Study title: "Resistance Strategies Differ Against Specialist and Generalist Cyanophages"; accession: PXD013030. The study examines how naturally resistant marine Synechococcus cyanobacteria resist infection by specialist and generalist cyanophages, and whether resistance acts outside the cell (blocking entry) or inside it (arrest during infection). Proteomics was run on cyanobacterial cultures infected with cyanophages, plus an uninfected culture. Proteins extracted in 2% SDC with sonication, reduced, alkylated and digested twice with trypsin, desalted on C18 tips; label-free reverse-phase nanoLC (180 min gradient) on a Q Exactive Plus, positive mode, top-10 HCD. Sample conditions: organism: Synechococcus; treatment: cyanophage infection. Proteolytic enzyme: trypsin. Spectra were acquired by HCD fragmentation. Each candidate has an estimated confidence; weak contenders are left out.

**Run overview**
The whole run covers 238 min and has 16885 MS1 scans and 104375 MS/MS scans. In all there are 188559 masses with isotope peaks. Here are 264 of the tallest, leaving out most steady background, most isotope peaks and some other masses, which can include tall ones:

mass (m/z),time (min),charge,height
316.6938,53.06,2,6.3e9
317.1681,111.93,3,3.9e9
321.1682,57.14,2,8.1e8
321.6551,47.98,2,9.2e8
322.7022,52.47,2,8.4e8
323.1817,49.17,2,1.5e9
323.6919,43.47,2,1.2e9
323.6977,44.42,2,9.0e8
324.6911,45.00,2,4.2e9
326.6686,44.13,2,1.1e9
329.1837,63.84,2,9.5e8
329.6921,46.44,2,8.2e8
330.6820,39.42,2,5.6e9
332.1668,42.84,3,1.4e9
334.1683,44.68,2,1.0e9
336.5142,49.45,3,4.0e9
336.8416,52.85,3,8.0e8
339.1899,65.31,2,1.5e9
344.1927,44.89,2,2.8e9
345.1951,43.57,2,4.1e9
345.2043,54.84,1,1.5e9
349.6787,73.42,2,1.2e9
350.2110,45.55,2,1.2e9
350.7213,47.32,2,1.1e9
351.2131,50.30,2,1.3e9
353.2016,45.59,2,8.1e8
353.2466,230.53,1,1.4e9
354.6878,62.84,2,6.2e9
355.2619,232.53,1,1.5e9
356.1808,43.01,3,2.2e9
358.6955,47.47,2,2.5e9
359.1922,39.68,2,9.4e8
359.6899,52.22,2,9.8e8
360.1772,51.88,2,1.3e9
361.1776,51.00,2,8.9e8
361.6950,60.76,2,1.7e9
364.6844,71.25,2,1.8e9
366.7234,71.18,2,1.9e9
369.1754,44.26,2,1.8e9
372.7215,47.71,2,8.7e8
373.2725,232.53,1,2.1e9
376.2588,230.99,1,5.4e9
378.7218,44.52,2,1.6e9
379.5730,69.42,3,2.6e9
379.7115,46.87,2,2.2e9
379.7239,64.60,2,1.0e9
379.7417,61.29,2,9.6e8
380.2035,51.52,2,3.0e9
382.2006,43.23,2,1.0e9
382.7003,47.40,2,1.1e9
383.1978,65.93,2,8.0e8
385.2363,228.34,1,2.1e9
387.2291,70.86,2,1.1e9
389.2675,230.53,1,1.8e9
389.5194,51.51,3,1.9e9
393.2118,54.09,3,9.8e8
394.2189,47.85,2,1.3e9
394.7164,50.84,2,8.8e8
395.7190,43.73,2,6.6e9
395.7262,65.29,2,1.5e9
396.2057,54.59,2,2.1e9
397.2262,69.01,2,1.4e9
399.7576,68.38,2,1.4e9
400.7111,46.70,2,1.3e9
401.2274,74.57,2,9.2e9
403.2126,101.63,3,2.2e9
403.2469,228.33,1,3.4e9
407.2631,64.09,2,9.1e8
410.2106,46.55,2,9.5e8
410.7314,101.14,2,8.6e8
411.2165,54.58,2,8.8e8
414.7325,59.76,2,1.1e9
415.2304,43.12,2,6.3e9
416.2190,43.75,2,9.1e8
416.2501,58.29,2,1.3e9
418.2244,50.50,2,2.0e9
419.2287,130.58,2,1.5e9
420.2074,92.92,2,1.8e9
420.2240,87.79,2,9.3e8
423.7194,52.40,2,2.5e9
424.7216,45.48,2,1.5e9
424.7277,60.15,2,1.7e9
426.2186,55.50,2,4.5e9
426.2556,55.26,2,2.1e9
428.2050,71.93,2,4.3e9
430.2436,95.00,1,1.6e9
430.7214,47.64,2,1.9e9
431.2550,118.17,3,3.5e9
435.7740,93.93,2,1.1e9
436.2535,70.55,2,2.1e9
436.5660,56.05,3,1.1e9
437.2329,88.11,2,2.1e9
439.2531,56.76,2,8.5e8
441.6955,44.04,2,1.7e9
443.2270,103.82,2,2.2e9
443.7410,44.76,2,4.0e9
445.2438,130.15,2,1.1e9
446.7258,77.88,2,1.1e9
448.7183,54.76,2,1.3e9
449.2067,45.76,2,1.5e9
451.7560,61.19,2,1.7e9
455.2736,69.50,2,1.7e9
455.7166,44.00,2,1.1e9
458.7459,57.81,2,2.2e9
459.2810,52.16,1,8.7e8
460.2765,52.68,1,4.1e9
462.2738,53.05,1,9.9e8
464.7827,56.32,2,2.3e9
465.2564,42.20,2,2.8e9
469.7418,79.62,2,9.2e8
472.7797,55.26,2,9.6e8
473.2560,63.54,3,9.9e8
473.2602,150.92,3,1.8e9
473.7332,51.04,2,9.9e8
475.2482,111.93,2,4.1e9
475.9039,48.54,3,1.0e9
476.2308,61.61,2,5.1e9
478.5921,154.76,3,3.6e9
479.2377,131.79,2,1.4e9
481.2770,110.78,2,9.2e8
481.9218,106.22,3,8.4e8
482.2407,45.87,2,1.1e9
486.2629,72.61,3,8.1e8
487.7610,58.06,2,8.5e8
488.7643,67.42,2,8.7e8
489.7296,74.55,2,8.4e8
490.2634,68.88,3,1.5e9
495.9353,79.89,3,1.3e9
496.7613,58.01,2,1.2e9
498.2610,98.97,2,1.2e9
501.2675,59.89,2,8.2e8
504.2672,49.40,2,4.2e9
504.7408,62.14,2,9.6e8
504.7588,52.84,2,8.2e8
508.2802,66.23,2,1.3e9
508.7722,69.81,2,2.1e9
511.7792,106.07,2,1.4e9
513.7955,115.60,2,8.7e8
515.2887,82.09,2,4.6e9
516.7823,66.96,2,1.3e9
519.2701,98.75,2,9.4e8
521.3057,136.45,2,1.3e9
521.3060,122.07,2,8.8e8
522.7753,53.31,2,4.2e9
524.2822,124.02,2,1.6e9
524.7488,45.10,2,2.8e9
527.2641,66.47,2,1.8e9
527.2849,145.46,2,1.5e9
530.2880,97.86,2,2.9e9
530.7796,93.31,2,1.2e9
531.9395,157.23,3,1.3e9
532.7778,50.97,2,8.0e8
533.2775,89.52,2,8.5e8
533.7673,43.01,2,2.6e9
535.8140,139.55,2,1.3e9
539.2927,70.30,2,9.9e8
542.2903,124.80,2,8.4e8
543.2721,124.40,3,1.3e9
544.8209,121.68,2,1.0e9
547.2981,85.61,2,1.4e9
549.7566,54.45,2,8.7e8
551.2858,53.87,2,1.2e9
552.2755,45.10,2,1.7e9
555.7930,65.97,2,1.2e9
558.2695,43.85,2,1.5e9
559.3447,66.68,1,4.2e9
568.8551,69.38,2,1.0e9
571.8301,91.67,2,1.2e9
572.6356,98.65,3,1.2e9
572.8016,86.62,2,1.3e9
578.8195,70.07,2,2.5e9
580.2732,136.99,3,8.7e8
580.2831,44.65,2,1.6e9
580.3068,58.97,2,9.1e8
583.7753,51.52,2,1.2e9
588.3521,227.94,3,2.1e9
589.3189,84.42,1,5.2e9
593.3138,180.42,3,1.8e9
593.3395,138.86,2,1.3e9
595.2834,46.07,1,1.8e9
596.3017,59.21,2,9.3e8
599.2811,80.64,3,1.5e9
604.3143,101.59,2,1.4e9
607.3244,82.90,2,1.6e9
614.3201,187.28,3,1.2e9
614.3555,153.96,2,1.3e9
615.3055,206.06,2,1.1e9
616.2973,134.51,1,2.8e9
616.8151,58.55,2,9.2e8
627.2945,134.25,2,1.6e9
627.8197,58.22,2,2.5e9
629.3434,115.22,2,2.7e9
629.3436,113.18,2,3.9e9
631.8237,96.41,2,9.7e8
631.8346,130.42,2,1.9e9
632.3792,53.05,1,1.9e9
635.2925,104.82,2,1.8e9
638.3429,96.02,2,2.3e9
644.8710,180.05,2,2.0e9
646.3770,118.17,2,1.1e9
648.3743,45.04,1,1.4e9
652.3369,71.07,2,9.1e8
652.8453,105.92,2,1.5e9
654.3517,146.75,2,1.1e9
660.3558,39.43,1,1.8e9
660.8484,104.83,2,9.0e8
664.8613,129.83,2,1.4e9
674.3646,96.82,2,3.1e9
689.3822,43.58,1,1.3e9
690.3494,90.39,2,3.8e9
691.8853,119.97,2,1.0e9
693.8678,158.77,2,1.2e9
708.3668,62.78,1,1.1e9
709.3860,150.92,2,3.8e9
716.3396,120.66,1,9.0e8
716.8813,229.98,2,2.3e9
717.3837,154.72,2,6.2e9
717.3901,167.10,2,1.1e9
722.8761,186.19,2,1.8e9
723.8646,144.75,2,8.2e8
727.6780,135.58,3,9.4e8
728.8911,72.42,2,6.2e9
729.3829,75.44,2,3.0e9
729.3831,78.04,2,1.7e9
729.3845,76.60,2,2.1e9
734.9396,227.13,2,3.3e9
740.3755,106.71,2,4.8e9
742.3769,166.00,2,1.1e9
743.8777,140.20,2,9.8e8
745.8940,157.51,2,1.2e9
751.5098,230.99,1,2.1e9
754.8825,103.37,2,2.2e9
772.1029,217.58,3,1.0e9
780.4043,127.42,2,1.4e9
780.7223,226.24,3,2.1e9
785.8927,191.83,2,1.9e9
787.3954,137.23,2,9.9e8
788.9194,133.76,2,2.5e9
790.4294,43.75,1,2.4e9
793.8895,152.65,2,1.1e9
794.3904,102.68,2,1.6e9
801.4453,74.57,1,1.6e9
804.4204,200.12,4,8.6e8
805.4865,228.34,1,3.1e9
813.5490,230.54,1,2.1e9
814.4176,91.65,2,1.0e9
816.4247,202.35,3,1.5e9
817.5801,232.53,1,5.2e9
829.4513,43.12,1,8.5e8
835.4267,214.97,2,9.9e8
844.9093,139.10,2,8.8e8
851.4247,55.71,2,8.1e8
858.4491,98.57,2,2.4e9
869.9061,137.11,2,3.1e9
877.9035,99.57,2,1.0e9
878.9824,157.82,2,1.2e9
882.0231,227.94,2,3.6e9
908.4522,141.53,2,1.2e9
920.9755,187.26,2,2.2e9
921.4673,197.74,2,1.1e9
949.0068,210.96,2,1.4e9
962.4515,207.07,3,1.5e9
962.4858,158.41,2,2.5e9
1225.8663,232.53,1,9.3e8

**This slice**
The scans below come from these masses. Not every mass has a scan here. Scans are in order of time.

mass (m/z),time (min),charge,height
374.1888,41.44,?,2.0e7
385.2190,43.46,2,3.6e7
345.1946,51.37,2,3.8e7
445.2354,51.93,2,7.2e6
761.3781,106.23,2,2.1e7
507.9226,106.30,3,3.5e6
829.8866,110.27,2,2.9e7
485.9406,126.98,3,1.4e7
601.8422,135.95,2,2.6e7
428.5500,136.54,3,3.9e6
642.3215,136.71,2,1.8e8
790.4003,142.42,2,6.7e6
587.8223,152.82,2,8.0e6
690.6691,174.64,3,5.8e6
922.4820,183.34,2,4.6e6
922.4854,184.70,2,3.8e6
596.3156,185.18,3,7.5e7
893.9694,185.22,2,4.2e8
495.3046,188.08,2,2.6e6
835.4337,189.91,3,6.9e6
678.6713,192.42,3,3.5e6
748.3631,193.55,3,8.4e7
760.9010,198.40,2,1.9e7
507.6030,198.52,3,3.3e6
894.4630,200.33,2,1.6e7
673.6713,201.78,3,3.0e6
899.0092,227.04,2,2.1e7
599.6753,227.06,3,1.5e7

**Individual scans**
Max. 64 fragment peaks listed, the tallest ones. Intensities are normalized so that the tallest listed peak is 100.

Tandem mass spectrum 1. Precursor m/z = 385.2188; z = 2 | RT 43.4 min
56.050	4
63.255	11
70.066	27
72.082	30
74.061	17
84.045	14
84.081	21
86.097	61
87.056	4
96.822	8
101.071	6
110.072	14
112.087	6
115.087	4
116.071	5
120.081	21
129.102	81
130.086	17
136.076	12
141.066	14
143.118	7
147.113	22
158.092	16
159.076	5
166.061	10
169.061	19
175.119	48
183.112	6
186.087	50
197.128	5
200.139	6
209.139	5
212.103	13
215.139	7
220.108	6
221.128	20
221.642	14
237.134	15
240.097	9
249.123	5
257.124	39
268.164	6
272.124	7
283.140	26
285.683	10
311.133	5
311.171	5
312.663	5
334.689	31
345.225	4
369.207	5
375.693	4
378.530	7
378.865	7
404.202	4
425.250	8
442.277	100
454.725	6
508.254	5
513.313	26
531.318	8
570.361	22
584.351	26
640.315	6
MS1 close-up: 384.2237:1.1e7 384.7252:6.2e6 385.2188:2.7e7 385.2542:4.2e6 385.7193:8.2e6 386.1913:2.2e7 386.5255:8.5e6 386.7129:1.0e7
Matched peaks: 442.277 [y(4)], 186.087 [b(2)], 175.119 [y(1)], 257.124 [b(3)], 72.082 [Imm-V], 70.066 [Imm-P], 513.313 [y(5)], 584.351 [y(6)], 169.061 [b(2)-NH3], 158.092 [a(2)], 221.642 [y(4) 2+], 240.097 [b(3)-NH3], 425.250 [y(4)-NH3], 268.164 [int APV], 112.087 [Imm-R-NH3], 311.133 [b(4)-NH3], 197.128 [int PV], 87.056 [Imm-N], 345.225 [y(3)]
Best hit: ANAAPVAR
Estimated probability: 0.98

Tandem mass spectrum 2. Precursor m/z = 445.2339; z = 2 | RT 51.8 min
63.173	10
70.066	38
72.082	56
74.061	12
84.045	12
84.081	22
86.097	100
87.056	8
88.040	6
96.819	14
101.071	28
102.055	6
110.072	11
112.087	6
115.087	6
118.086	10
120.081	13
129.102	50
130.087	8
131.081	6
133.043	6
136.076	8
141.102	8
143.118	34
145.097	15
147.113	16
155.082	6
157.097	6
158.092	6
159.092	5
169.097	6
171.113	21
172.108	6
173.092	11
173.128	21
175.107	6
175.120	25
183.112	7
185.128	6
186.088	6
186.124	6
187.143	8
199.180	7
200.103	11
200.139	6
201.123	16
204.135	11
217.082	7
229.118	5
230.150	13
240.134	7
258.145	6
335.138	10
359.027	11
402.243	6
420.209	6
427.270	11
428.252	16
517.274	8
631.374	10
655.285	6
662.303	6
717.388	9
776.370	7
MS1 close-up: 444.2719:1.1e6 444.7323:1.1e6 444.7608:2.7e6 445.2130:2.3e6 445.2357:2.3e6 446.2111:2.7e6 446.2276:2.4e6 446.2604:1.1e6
Matched peaks: no assignments
Best hit: no reliable match

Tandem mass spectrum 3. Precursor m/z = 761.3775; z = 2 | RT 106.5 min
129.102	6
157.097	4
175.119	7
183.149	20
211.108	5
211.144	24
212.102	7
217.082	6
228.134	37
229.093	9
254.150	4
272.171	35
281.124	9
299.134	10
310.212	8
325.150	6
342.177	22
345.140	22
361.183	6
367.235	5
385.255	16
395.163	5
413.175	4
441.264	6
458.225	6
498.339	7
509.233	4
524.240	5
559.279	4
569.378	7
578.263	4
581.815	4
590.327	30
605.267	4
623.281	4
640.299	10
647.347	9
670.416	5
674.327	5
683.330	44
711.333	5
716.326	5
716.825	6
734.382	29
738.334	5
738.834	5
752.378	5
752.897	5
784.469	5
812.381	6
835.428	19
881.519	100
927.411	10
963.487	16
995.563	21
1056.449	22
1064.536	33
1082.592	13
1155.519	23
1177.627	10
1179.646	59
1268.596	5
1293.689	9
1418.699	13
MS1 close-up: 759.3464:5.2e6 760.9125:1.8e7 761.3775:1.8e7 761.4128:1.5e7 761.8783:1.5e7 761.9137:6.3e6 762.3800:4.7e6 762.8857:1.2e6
Matched peaks: 1064.536 [y(9)], 734.382 [y(6)], 345.140 [b(3)], 835.428 [y(7)], 963.487 [y(8)], 1177.627 [y(10)], 175.119 [y(1)], 361.183 [y(3)], 217.082 [b(2)], 458.225 [b(4)], 752.378 [precursor-H2O 2+]
Best hit: TDQLTQTPLYGER
Estimated probability: 0.99

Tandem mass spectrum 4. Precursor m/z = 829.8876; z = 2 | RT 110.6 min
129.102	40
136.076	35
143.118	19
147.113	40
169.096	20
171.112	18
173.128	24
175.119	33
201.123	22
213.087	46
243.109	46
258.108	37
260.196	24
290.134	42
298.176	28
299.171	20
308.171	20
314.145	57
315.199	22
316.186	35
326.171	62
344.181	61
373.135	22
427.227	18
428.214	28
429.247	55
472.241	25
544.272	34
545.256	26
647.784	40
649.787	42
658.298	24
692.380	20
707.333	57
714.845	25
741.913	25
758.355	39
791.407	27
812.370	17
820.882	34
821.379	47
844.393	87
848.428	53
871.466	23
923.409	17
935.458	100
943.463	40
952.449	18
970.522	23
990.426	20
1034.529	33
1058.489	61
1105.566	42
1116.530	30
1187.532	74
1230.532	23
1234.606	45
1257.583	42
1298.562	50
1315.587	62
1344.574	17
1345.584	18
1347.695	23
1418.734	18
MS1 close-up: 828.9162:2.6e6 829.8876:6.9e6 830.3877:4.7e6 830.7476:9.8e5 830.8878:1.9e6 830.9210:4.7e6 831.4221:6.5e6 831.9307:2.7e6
Matched peaks: 844.393 [y(8)], 1187.532 [y(11)], 1315.587 [y(12)], 326.171 [b(3)-H2O], 1058.489 [y(10)], 344.181 [b(3)], 707.333 [y(7)], 429.247 [y(5)], 1298.562 [y(12)-NH3], 821.379 [precursor-NH3 2+], 213.087 [b(2)-H2O], 649.787 [y(12)-NH3 2+], 943.463 [y(9)], 147.113 [y(1)], 129.102 [y(1)-H2O], 758.355 [y(14) 2+], 258.108 [int QE], 316.186 [a(3)], 136.076 [Imm-Y], 820.882 [precursor-H2O 2+], 544.272 [y(6)], 298.176 [y(3)-NH3], 714.845 [y(13) 2+], 472.241 [b(4)], 658.298 [y(12) 2+], 1230.532 [b(10)], 201.123 [y(2)-NH3], 373.135 [int QED], 315.199 [y(3)], 169.096 [int PA], 1345.584 [b(12) isotope], 1344.574 [b(12)]
Best hit: (ac)-TSIQEDVHYDGGPAK
Estimated probability: 0.99

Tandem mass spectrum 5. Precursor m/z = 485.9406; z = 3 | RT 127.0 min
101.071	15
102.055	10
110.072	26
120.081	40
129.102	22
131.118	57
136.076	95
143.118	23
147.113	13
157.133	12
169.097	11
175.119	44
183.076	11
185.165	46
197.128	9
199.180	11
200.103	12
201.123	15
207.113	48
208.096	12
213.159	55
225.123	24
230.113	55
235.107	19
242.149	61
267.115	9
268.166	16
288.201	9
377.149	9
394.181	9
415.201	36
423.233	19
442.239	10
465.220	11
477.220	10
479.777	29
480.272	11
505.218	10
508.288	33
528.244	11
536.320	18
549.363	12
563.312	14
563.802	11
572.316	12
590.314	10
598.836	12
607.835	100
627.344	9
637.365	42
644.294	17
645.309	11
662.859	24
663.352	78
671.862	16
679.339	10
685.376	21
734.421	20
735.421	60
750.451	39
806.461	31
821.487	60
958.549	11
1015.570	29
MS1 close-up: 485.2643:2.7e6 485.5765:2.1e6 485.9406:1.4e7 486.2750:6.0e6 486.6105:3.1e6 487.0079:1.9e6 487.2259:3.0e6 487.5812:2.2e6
Matched peaks: 607.835 [y(11) 2+], 663.352 [y(12)-NH3 2+], 242.149 [b(2)], 821.487 [y(7)], 175.119 [y(1)], 637.365 [y(5)], 120.081 [Imm-F], 750.451 [y(6)], 508.288 [y(9) 2+], 479.777 [y(8) 2+], 1015.570 [y(9)], 110.072 [Imm-H], 225.123 [b(2)-NH3], 662.859 [y(12)-H2O 2+], 423.233 [y(3)], 536.320 [y(4)], 671.862 [y(12) 2+], 101.071 [Imm-Q], 563.312 [y(10)-H2O 2+], 200.103 [int QA], 572.316 [y(10) 2+], 598.836 [y(11)-H2O 2+], 958.549 [y(8)], 563.802 [y(10)-NH3 2+], 394.181 [int AQGH]
Best hit: LQAQGHALTLFTR
Estimated probability: 0.99

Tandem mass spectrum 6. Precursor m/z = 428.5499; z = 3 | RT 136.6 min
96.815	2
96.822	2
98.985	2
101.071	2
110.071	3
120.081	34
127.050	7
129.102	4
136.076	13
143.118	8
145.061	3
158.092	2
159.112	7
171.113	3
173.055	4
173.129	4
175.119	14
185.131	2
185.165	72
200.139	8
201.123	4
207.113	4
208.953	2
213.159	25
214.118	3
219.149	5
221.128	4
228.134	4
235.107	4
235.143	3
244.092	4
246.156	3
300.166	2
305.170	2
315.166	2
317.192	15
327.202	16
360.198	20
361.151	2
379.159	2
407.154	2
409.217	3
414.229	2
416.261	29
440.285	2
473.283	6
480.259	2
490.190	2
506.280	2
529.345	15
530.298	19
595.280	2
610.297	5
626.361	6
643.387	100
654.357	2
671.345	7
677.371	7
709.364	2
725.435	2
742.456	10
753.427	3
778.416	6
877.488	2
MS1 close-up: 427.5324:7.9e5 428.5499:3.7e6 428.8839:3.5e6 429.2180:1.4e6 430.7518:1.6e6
Matched peaks: 120.081 [Imm-F], 360.198 [y(3)], 530.298 [y(5)], 175.119 [y(1)], 136.076 [Imm-Y], 677.371 [y(6)], 473.283 [y(4)], 778.416 [y(7)], 228.134 [int GLG], 173.055 [b(2)], 244.092 [b(3)], 145.061 [a(2)], 101.071 [Imm-Q], 407.154 [b(4)], 158.092 [y(1)-NH3], 379.159 [a(4)], 877.488 [y(8)]
Best hit: GDAYVTFGLGQR
Estimated probability: 0.99

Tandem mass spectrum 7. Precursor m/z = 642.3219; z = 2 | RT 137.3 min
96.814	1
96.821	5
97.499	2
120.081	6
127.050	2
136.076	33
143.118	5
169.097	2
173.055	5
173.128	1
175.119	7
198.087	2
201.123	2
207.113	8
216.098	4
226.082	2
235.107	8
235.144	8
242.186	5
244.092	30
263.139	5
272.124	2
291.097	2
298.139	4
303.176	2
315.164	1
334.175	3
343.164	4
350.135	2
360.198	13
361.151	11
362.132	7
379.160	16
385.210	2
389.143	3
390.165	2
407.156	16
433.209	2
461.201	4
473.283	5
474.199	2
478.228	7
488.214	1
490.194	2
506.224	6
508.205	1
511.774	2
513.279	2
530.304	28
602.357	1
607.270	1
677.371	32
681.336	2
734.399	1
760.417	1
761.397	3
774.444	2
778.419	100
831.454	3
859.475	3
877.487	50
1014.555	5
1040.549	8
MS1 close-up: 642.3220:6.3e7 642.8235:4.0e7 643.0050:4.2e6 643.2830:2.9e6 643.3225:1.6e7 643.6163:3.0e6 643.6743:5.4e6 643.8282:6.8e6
The same neutral mass as scan 6, at another charge. Recurring here: that scan's b(4), y(1), y(3), y(4), y(5), y(6), y(7) and y(8).
Matched peaks: 778.419 [y(7)], 877.487 [y(8)], 136.076 [Imm-Y], 677.371 [y(6)], 244.092 [b(3)], 530.304 [y(5)], 407.156 [b(4)], 379.160 [a(4)], 360.198 [y(3)], 1040.549 [y(9)], 235.107 [int AY], 207.113 [int AY-CO], 235.144 [int YV-CO], 478.228 [a(5)], 175.119 [y(1)], 506.224 [b(5)], 120.081 [Imm-F], 173.055 [b(2)], 473.283 [y(4)], 263.139 [int YV], 216.098 [a(3)], 334.175 [int AYV], 389.143 [b(4)-H2O], 859.475 [y(8)-H2O], 761.397 [y(7)-NH3], 201.123 [int VT], 303.176 [y(2)], 350.135 [int DAY], 511.774 [y(9)-H2O 2+], 226.082 [b(3)-H2O], 513.279 [y(5)-NH3], 607.270 [b(6)], 173.128 [int VT-CO], 488.214 [b(5)-H2O]
Best hit: GDAYVTFGLGQR
Estimated probability: 0.99

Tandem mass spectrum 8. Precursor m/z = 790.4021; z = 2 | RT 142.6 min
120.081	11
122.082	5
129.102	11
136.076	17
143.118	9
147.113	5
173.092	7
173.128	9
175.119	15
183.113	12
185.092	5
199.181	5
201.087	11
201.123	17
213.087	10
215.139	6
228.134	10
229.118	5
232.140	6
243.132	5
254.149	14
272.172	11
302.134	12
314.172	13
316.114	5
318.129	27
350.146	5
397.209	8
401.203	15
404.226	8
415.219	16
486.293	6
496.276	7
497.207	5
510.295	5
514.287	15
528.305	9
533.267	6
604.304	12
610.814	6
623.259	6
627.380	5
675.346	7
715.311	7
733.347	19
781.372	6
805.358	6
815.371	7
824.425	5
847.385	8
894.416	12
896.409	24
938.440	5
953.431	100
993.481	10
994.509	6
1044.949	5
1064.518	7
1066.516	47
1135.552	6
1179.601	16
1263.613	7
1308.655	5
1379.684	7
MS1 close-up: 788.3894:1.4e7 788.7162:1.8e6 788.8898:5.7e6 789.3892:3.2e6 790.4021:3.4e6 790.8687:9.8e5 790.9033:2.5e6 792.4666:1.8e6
Matched peaks: 953.431 [y(9)], 1066.516 [y(10)], 896.409 [y(8)], 733.347 [y(7)], 201.123 [b(2)], 136.076 [Imm-Y], 1179.601 [y(11)], 415.219 [int TAEL], 175.119 [y(1)], 401.203 [b(4)], 514.287 [b(5)], 254.149 [b(3)-H2O], 314.172 [int AEL], 604.304 [y(6)], 302.134 [int TAE], 183.113 [b(2)-H2O], 201.087 [int AE], 173.128 [a(2)], 404.226 [y(4)], 173.092 [int TA], 496.276 [b(5)-H2O], 1379.684 [y(13)], 486.293 [a(5)], 215.139 [int EL-CO], 232.140 [y(2)], 533.267 [y(5)], 243.132 [int EL]
Best hit: VTAELLGYEAETAGR
Estimated probability: 0.99

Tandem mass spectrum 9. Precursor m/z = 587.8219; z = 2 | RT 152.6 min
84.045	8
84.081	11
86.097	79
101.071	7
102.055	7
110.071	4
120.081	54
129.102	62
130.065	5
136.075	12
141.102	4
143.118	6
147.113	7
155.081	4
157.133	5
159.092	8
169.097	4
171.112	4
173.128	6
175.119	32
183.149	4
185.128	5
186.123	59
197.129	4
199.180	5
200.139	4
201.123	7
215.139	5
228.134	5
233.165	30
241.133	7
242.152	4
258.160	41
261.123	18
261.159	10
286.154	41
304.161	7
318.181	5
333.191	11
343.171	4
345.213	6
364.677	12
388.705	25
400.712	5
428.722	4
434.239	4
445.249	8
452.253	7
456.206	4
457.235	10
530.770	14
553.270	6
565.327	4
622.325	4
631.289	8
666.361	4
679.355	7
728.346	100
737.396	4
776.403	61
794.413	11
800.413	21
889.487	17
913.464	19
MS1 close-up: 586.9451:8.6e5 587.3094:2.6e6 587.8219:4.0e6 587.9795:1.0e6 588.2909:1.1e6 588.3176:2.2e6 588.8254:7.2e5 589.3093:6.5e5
Matched peaks: 86.097 [Imm-L/I], 776.403 [y(8)], 286.154 [b(2)], 258.160 [a(2)], 175.119 [y(1)], 388.705 [y(8) 2+], 889.487 [y(9)], 136.075 [Imm-Y], 445.249 [y(9) 2+], 159.092 [Imm-W], 679.355 [y(7)], 622.325 [y(6)]
Best hit: WVLPGYAAAAR
Estimated probability: 0.99

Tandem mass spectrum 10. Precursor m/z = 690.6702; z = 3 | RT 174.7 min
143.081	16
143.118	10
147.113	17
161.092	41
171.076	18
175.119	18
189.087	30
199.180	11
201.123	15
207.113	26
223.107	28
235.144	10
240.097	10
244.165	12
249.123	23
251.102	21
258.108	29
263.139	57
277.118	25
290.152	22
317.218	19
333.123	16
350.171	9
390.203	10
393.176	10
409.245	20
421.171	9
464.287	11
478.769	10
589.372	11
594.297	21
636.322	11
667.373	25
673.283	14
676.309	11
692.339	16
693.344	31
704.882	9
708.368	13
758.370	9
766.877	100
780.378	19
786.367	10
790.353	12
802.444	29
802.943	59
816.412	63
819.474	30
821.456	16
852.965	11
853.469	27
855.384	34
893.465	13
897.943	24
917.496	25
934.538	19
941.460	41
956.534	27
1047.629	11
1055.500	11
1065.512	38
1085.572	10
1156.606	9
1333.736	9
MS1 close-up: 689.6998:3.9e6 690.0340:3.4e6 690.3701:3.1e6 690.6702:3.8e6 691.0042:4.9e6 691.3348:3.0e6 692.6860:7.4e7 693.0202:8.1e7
Matched peaks: 766.877 [y(14) 2+], 816.412 [y(15) 2+], 263.139 [int YV], 941.460 [y(17) 2+], 161.092 [a(2)], 693.344 [y(13) 2+], 819.474 [y(8)], 189.087 [b(2)], 802.444 [y(8)-NH3], 258.108 [b(3)-H2O], 223.107 [int SY-CO], 956.534 [y(9)], 897.943 [y(16) 2+], 251.102 [int SY], 317.218 [y(3)], 171.076 [b(2)-H2O], 147.113 [y(1)], 636.322 [y(12) 2+], 464.287 [y(4)], 478.769 [y(9) 2+], 235.144 [int YV-CO], 1085.572 [y(10)], 421.171 [b(4)-H2O], 1156.606 [y(11)], 350.171 [int SYV], 758.370 [y(14)-NH3 2+]
Best hit: TSSYVFNDAEHGANLFGLK
Estimated probability: 0.99

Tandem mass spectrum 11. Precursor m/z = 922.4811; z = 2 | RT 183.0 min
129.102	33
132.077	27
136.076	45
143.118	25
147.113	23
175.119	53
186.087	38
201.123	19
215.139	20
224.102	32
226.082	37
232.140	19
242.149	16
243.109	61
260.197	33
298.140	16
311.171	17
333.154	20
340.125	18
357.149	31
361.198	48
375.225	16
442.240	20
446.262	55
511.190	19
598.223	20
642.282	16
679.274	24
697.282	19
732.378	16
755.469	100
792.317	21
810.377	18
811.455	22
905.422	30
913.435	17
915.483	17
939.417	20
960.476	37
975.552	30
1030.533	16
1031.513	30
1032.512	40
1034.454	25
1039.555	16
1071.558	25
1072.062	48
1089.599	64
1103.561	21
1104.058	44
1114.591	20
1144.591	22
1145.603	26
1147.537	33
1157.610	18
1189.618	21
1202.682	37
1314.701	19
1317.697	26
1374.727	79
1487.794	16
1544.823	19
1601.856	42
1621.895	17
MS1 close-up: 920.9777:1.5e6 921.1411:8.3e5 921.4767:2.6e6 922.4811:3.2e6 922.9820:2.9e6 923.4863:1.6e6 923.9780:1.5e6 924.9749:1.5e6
Matched peaks: no assignments
Best hit: unknown

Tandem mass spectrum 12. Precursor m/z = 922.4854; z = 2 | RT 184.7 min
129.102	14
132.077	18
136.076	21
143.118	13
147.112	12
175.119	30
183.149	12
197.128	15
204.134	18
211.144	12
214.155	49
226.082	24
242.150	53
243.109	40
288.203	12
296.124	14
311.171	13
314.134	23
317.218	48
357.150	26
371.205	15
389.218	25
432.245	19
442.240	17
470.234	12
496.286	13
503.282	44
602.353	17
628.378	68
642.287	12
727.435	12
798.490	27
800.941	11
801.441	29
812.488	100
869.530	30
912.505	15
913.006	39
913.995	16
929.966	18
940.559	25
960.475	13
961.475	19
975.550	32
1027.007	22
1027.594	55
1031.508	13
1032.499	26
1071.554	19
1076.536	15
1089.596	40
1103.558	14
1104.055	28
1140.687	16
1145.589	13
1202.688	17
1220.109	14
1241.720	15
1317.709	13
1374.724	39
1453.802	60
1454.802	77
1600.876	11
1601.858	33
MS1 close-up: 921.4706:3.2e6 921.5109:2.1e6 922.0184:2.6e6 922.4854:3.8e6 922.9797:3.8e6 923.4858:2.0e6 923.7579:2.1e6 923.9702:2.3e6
Matched peaks: 812.488 [y(7)], 317.218 [y(2)], 503.282 [y(4)], 1089.596 [y(9)], 243.109 [b(2)], 1374.724 [y(12)], 1601.858 [y(15)], 975.550 [y(8)], 801.441 [y(15) 2+], 357.150 [b(4)], 226.082 [b(2)-NH3], 136.076 [Imm-Y], 432.245 [y(3)], 204.134 [y(1)], 442.240 [a(5)], 1202.688 [y(10)], 602.353 [y(5)], 1317.709 [y(11)], 470.234 [b(5)], 642.287 [b(7)]
Best hit: NQGGLGDINYPLVADLK(cam)
Estimated probability: 0.35
Next best: NQGGLGDINYPLVAD(cam)LK - 0.10
The fragments leave the site open.

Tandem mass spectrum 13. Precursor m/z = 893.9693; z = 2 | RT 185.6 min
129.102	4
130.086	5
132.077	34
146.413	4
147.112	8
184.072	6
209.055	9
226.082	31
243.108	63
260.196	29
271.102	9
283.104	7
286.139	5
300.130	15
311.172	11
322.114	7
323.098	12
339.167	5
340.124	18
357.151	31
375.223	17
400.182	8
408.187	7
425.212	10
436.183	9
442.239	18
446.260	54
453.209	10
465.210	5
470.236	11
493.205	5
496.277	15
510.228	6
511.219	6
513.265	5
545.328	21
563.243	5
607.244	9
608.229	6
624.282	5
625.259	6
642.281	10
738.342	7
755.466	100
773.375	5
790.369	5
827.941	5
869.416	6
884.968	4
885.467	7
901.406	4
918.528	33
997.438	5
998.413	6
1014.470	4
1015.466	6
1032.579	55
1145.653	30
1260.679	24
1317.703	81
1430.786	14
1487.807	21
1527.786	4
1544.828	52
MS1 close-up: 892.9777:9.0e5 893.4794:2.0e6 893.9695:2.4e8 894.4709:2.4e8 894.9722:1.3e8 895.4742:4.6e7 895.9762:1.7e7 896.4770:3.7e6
Matched peaks: 755.466 [y(7)], 1317.703 [y(12)], 243.108 [b(2)], 1032.579 [y(9)], 446.260 [y(4)], 1544.828 [y(15)], 918.528 [y(8)], 226.082 [b(2)-NH3], 357.151 [b(4)], 1145.653 [y(10)], 260.196 [y(2)], 1260.679 [y(11)], 1487.807 [y(14)], 545.328 [y(5)], 442.239 [a(5)], 340.124 [b(4)-NH3], 375.223 [y(3)], 496.277 [int PLVAD], 300.130 [b(3)], 1430.786 [y(13)], 470.236 [b(5)], 453.209 [b(5)-NH3], 642.281 [b(7)], 147.112 [y(1)], 400.182 [int GDIN], 738.342 [b(8)-NH3], 283.104 [b(3)-NH3], 885.467 [precursor-H2O 2+ isotope], 869.416 [b(9)], 625.259 [b(7)-NH3], 510.228 [b(6)-NH3], 286.139 [int LGD], 130.086 [y(1)-NH3], 827.941 [y(16)-H2O 2+], 129.102 [y(1)-H2O], 884.968 [precursor-H2O 2+], 1014.470 [b(10)-H2O]
Best hit: NQGGLGDINYPLVADLK
Estimated probability: 0.99

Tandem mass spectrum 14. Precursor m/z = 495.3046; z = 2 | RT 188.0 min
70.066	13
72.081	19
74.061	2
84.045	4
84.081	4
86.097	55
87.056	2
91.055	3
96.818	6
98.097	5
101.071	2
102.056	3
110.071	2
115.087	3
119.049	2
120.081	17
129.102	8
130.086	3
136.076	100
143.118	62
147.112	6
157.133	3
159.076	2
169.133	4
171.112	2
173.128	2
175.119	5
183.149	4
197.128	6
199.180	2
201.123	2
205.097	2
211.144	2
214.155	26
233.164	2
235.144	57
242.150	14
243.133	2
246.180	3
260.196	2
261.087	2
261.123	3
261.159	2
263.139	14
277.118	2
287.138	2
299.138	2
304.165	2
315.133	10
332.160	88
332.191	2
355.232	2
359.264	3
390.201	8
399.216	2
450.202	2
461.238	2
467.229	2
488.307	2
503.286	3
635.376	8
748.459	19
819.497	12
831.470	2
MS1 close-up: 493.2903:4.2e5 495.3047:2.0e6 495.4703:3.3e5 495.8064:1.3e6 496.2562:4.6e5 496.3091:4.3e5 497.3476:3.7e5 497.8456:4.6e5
Matched peaks: no assignments
Best hit: unassigned

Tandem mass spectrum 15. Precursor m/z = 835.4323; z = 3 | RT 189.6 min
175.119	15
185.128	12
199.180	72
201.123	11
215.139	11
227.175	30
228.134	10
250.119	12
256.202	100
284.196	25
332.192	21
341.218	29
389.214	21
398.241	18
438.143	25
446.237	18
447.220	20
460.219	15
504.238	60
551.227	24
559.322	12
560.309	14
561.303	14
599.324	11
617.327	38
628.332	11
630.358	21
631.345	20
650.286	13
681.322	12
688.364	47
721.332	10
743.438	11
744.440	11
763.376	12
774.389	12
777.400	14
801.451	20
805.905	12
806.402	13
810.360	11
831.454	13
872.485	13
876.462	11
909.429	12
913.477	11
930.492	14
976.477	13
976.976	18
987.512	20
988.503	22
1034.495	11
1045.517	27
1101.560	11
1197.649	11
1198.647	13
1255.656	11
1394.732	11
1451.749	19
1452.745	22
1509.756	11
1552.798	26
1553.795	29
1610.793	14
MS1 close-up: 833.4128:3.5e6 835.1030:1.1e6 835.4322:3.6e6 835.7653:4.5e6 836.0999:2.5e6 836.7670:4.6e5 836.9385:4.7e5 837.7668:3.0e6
Matched peaks: no assignments
Best hit: not identified

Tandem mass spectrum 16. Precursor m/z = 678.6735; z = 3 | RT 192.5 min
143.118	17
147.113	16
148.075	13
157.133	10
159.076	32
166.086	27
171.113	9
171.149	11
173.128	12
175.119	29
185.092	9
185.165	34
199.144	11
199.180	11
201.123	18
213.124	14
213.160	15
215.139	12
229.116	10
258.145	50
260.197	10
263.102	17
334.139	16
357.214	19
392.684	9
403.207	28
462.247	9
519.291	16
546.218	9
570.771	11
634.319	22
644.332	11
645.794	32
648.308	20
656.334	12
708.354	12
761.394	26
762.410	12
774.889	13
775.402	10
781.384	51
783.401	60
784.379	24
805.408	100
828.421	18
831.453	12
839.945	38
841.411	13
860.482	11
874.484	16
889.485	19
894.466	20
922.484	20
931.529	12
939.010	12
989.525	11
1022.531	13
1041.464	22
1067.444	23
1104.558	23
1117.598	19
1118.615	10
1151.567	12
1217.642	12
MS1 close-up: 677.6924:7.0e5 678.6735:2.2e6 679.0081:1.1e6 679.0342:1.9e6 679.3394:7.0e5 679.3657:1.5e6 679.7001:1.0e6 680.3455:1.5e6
Matched peaks: 781.384 [y(7)], 175.119 [y(1)], 784.379 [b(8)], 634.319 [y(6)], 894.466 [y(8)], 519.291 [y(5)], 1022.531 [y(9)], 1151.567 [y(10)], 570.771 [b(11) 2+], 392.684 [b(8) 2+]
Best hit: M(ox)KPGDPAAVEQLFDSVASR
Estimated probability: 0.90

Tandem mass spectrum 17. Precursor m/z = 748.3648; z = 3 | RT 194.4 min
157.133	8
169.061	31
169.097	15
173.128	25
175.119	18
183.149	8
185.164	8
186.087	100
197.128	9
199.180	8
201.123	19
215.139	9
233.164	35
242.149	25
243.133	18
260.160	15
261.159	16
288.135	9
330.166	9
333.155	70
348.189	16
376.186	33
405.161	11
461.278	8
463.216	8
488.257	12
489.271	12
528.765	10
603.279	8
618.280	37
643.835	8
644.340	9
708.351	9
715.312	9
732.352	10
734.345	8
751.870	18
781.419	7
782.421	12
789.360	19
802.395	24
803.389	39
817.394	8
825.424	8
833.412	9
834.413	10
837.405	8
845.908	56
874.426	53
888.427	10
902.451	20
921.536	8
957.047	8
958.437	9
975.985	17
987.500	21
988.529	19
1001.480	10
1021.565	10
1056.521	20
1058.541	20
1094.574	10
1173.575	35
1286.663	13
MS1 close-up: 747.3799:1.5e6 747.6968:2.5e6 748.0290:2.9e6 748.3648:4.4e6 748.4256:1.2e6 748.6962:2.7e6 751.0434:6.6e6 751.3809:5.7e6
Matched peaks: 242.149 [b(3)], 1056.521 [y(10)], 789.360 [y(7)], 175.119 [y(1)], 488.257 [y(5)], 528.765 [y(10) 2+], 888.427 [y(8)], 603.279 [y(6)]
Best hit: AGLDQEQSFPLPAVWDGAGQR selected as M+1
Estimated probability: 0.75
Next best: AGLDQEQ(deam)SFPLPAVWDGAGQR - 0.05; AGLDQ(deam)EQSFPLPAVWDGAGQR - 0.05
Either deamidation, or the instrument picked a heavier isotope.

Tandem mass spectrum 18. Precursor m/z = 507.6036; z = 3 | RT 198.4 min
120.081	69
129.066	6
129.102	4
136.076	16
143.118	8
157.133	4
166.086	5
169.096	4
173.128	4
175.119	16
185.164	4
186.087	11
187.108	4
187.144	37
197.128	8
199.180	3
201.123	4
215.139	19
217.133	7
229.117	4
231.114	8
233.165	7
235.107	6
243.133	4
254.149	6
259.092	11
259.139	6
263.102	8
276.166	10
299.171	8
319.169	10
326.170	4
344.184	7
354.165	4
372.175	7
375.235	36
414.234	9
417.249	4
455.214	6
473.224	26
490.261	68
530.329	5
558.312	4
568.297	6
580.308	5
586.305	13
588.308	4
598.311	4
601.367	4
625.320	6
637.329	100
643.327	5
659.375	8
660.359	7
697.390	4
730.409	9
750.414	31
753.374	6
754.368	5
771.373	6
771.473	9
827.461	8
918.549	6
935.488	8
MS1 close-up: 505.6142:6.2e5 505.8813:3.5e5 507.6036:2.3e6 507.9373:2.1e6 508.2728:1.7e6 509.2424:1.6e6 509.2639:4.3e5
Matched peaks: 637.329 [y(5)], 120.081 [Imm-F], 490.261 [y(4)], 187.144 [a(2)], 375.235 [y(3)], 750.414 [y(6)], 473.224 [b(4)], 215.139 [b(2)], 175.119 [y(1)], 586.305 [b(5)], 186.087 [int GQ], 259.092 [int EE], 319.169 [y(5) 2+], 276.166 [y(2)], 935.488 [y(8)], 197.128 [b(2)-H2O], 299.171 [int IGQ], 263.102 [int FD], 372.175 [int LEE], 344.184 [b(3)], 455.214 [b(4)-H2O], 568.297 [b(5)-H2O], 753.374 [b(7)-H2O], 259.139 [y(2)-NH3], 235.107 [int FD-CO], 625.320 [b(6)-H2O], 643.327 [b(6)], 754.368 [b(7)-NH3], 580.308 [y(10)-H2O 2+], 201.123 [int VT], 243.133 [int LE], 354.165 [int LEE-H2O], 558.312 [a(5)], 326.170 [b(3)-H2O], 173.128 [int VT-CO]
Best hit: TLEEIGQIFDVTR
Estimated probability: 0.99

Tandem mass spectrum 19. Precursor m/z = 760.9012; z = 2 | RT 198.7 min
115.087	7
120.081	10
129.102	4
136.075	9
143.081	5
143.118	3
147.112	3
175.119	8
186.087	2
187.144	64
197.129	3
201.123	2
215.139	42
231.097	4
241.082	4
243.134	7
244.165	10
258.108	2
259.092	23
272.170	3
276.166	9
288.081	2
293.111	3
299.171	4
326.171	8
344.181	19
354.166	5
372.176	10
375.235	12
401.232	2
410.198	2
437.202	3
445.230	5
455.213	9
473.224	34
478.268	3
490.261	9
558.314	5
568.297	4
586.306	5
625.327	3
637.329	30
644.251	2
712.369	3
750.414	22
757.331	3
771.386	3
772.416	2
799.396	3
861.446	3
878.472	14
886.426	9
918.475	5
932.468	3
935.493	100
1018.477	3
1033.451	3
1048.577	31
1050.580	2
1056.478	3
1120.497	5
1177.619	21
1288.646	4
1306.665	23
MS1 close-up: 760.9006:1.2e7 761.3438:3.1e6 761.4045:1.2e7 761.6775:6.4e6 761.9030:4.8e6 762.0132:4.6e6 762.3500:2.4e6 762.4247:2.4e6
Same neutral mass as scan 18, in a different charge state and at about the same time. Shared peaks include that scan's b(5), y(1), y(2), y(3), y(4), y(5), y(6) and y(8).
Matched peaks: 935.493 [y(8)], 187.144 [a(2)], 215.139 [b(2)], 473.224 [b(4)], 1048.577 [y(9)], 637.329 [y(5)], 259.092 [int EE], 1306.665 [y(11)], 750.414 [y(6)], 1177.619 [y(10)], 344.181 [b(3)], 878.472 [y(7)], 375.235 [y(3)], 120.081 [Imm-F], 372.176 [int LEE], 490.261 [y(4)], 276.166 [y(2)], 455.213 [b(4)-H2O], 175.119 [y(1)], 326.171 [b(3)-H2O], 243.134 [int LE], 918.475 [y(8)-NH3], 558.314 [a(5)], 354.166 [int LEE-H2O], 586.306 [b(5)], 445.230 [a(4)], 241.082 [int EE-H2O], 299.171 [int IGQ], 231.097 [int EE-CO], 1288.646 [y(11)-H2O], 568.297 [b(5)-H2O], 861.446 [y(7)-NH3], 197.129 [b(2)-H2O], 771.386 [b(7)], 201.123 [int VT], 186.087 [int GQ]
Best hit: TLEEIGQIFDVTR
Estimated probability: 0.99

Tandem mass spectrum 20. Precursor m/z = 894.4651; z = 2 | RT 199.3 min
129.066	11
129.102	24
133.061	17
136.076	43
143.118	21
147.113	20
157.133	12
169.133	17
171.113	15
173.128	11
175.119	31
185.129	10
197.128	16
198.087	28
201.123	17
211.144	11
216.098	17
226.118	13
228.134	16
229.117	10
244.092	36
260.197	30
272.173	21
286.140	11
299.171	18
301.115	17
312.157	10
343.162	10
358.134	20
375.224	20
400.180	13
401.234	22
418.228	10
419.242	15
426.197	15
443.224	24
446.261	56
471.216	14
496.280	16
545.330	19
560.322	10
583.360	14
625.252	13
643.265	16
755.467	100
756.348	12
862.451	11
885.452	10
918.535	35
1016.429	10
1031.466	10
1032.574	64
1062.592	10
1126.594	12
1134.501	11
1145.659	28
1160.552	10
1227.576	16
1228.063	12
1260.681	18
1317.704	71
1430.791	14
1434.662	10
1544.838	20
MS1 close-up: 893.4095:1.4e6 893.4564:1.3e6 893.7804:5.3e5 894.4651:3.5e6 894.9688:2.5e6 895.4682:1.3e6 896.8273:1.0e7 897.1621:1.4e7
Against scan 13, the neutral mass is about 0.99 Da heavier. Shared peaks include that scan's y(7), y(8), y(9), y(10), y(11), y(12), y(13) and y(15). Shifted by that mass: that scan's b(2) to 244.092, b(3) to 301.115, b(4) to 358.134, b(5) to 471.216, b(7) to 643.265.
Matched peaks: 755.467 [y(7)], 1317.704 [y(12)], 1032.574 [y(9)], 446.261 [y(4)], 136.076 [Imm-Y], 244.092 [b(2)], 918.535 [y(8)], 260.197 [y(2)], 1145.659 [y(10)], 129.102 [y(1)-H2O], 443.224 [a(5)], 143.118 [int GL-CO], 375.224 [y(3)], 1544.838 [y(15)], 147.113 [y(1)], 358.134 [b(4)], 545.330 [y(5)], 1260.681 [y(11)], 301.115 [b(3)], 216.098 [a(2)], 201.123 [int DI-CO], 228.134 [int IN], 496.280 [int PLVAD], 643.265 [b(7)], 171.113 [int GL], 471.216 [b(5)], 1430.791 [y(13)], 625.252 [b(7)-H2O], 400.180 [int GDIN], 756.348 [b(8)], 211.144 [int PL], 286.140 [int LGD], 885.452 [precursor-H2O 2+], 1016.429 [b(10)-NH3], 229.117 [int DI], 343.162 [int DIN]
Best hit: N(deam)QGGLGDINYPLVADLK
Estimated probability: 0.85
Next best: NQ(deam)GGLGDINYPLVADLK - 0.10
The fragments leave the site open.

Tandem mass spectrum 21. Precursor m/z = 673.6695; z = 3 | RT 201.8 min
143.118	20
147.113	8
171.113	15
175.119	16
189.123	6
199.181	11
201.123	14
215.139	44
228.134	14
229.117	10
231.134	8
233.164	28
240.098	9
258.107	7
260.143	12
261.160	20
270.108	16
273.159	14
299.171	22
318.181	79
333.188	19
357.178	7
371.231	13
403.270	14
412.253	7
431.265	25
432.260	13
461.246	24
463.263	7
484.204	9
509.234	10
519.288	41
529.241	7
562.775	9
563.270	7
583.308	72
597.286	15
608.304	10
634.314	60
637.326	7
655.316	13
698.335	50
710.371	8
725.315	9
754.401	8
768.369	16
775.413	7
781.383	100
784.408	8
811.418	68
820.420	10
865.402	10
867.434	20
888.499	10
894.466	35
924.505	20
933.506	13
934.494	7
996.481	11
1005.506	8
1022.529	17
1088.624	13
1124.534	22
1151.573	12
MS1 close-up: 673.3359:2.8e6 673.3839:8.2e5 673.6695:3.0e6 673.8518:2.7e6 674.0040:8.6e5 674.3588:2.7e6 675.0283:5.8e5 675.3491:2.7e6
Matched peaks: 781.383 [y(7)], 634.314 [y(6)], 519.288 [y(5)], 894.466 [y(8)], 1124.534 [b(11)], 867.434 [b(9)], 333.188 [y(3)], 1022.529 [y(9)], 270.108 [int PGD], 175.119 [y(1)], 768.369 [b(8)], 432.260 [y(4)], 260.143 [b(2)], 1151.573 [y(10)], 996.481 [b(10)], 509.234 [int PGDPAA], 562.775 [b(11) 2+], 1005.506 [y(9)-NH3], 357.178 [int VEQ], 529.241 [b(5)]
Best hit: MKPGDPAAVEQLFDSVASR selected as M+1
Estimated probability: 0.99

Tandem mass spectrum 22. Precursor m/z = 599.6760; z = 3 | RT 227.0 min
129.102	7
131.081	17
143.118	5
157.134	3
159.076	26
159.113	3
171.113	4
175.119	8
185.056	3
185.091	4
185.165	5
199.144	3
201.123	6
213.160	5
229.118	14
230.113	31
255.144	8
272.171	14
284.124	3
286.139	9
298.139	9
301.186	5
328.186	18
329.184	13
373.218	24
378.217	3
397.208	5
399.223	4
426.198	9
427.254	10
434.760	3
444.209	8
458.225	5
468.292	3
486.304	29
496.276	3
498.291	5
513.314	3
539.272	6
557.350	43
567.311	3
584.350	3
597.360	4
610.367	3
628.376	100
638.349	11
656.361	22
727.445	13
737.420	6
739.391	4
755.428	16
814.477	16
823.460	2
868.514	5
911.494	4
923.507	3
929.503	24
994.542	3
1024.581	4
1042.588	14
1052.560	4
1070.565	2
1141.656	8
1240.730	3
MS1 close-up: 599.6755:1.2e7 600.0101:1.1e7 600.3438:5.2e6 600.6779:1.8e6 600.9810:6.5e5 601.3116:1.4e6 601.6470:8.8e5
Matched peaks: 628.376 [y(6)], 230.113 [b(3)], 486.304 [y(4)], 159.076 [b(2)], 373.218 [y(3)], 929.503 [y(9)], 656.361 [b(7)], 328.186 [int VDI], 131.081 [a(2)], 814.477 [y(8)], 755.428 [b(8)], 272.171 [y(2)], 229.118 [int DI], 1042.588 [y(10)], 727.445 [y(7)], 329.184 [b(4)], 638.349 [b(7)-H2O], 427.254 [int VDIV], 426.198 [b(5)-H2O], 286.139 [int AVD], 175.119 [y(1)], 444.209 [b(5)], 1141.656 [y(11)], 255.144 [y(2)-NH3], 737.420 [b(8)-H2O], 201.123 [int DI-CO], 301.186 [a(4)], 868.514 [b(9)], 143.118 [int AV-CO], 213.160 [int IV], 185.165 [int IV-CO], 171.113 [int AV], 399.223 [int AVDI], 911.494 [y(9)-H2O], 1024.581 [y(10)-H2O], 1052.560 [b(11)-H2O], 468.292 [y(4)-H2O], 199.144 [int VV], 610.367 [y(6)-H2O], 1240.730 [y(12)], 1070.565 [b(11)]
Best hit: SAAVDIVVIDSVAALTPR
Estimated probability: 0.99

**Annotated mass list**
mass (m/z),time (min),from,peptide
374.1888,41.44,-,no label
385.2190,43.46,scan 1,ANAAPVAR
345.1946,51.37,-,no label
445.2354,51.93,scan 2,no label
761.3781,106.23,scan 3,TDQLTQTPLYGER
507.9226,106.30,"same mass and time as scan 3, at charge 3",TDQLTQTPLYGER
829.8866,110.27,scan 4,(ac)-TSIQEDVHYDGGPAK
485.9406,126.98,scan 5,LQAQGHALTLFTR
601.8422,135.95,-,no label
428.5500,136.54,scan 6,GDAYVTFGLGQR
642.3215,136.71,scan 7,GDAYVTFGLGQR
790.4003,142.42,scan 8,VTAELLGYEAETAGR
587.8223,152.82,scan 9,WVLPGYAAAAR
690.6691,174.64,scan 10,TSSYVFNDAEHGANLFGLK
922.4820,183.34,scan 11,no label
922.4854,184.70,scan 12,NQGGLGDINYPLVADLK(cam) (only a guess)
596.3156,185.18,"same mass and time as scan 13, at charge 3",NQGGLGDINYPLVADLK
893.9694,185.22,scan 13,NQGGLGDINYPLVADLK
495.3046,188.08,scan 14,no label
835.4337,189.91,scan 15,no label
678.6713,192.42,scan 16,M(ox)KPGDPAAVEQLFDSVASR
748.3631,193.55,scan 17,AGLDQEQSFPLPAVWDGAGQR selected as M+1 (uncertain)
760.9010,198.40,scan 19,TLEEIGQIFDVTR
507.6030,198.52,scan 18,TLEEIGQIFDVTR
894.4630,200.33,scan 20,N(deam)QGGLGDINYPLVADLK (site uncertain)
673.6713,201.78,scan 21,MKPGDPAAVEQLFDSVASR selected as M+1
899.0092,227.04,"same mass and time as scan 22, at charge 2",SAAVDIVVIDSVAALTPR
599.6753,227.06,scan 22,SAAVDIVVIDSVAALTPR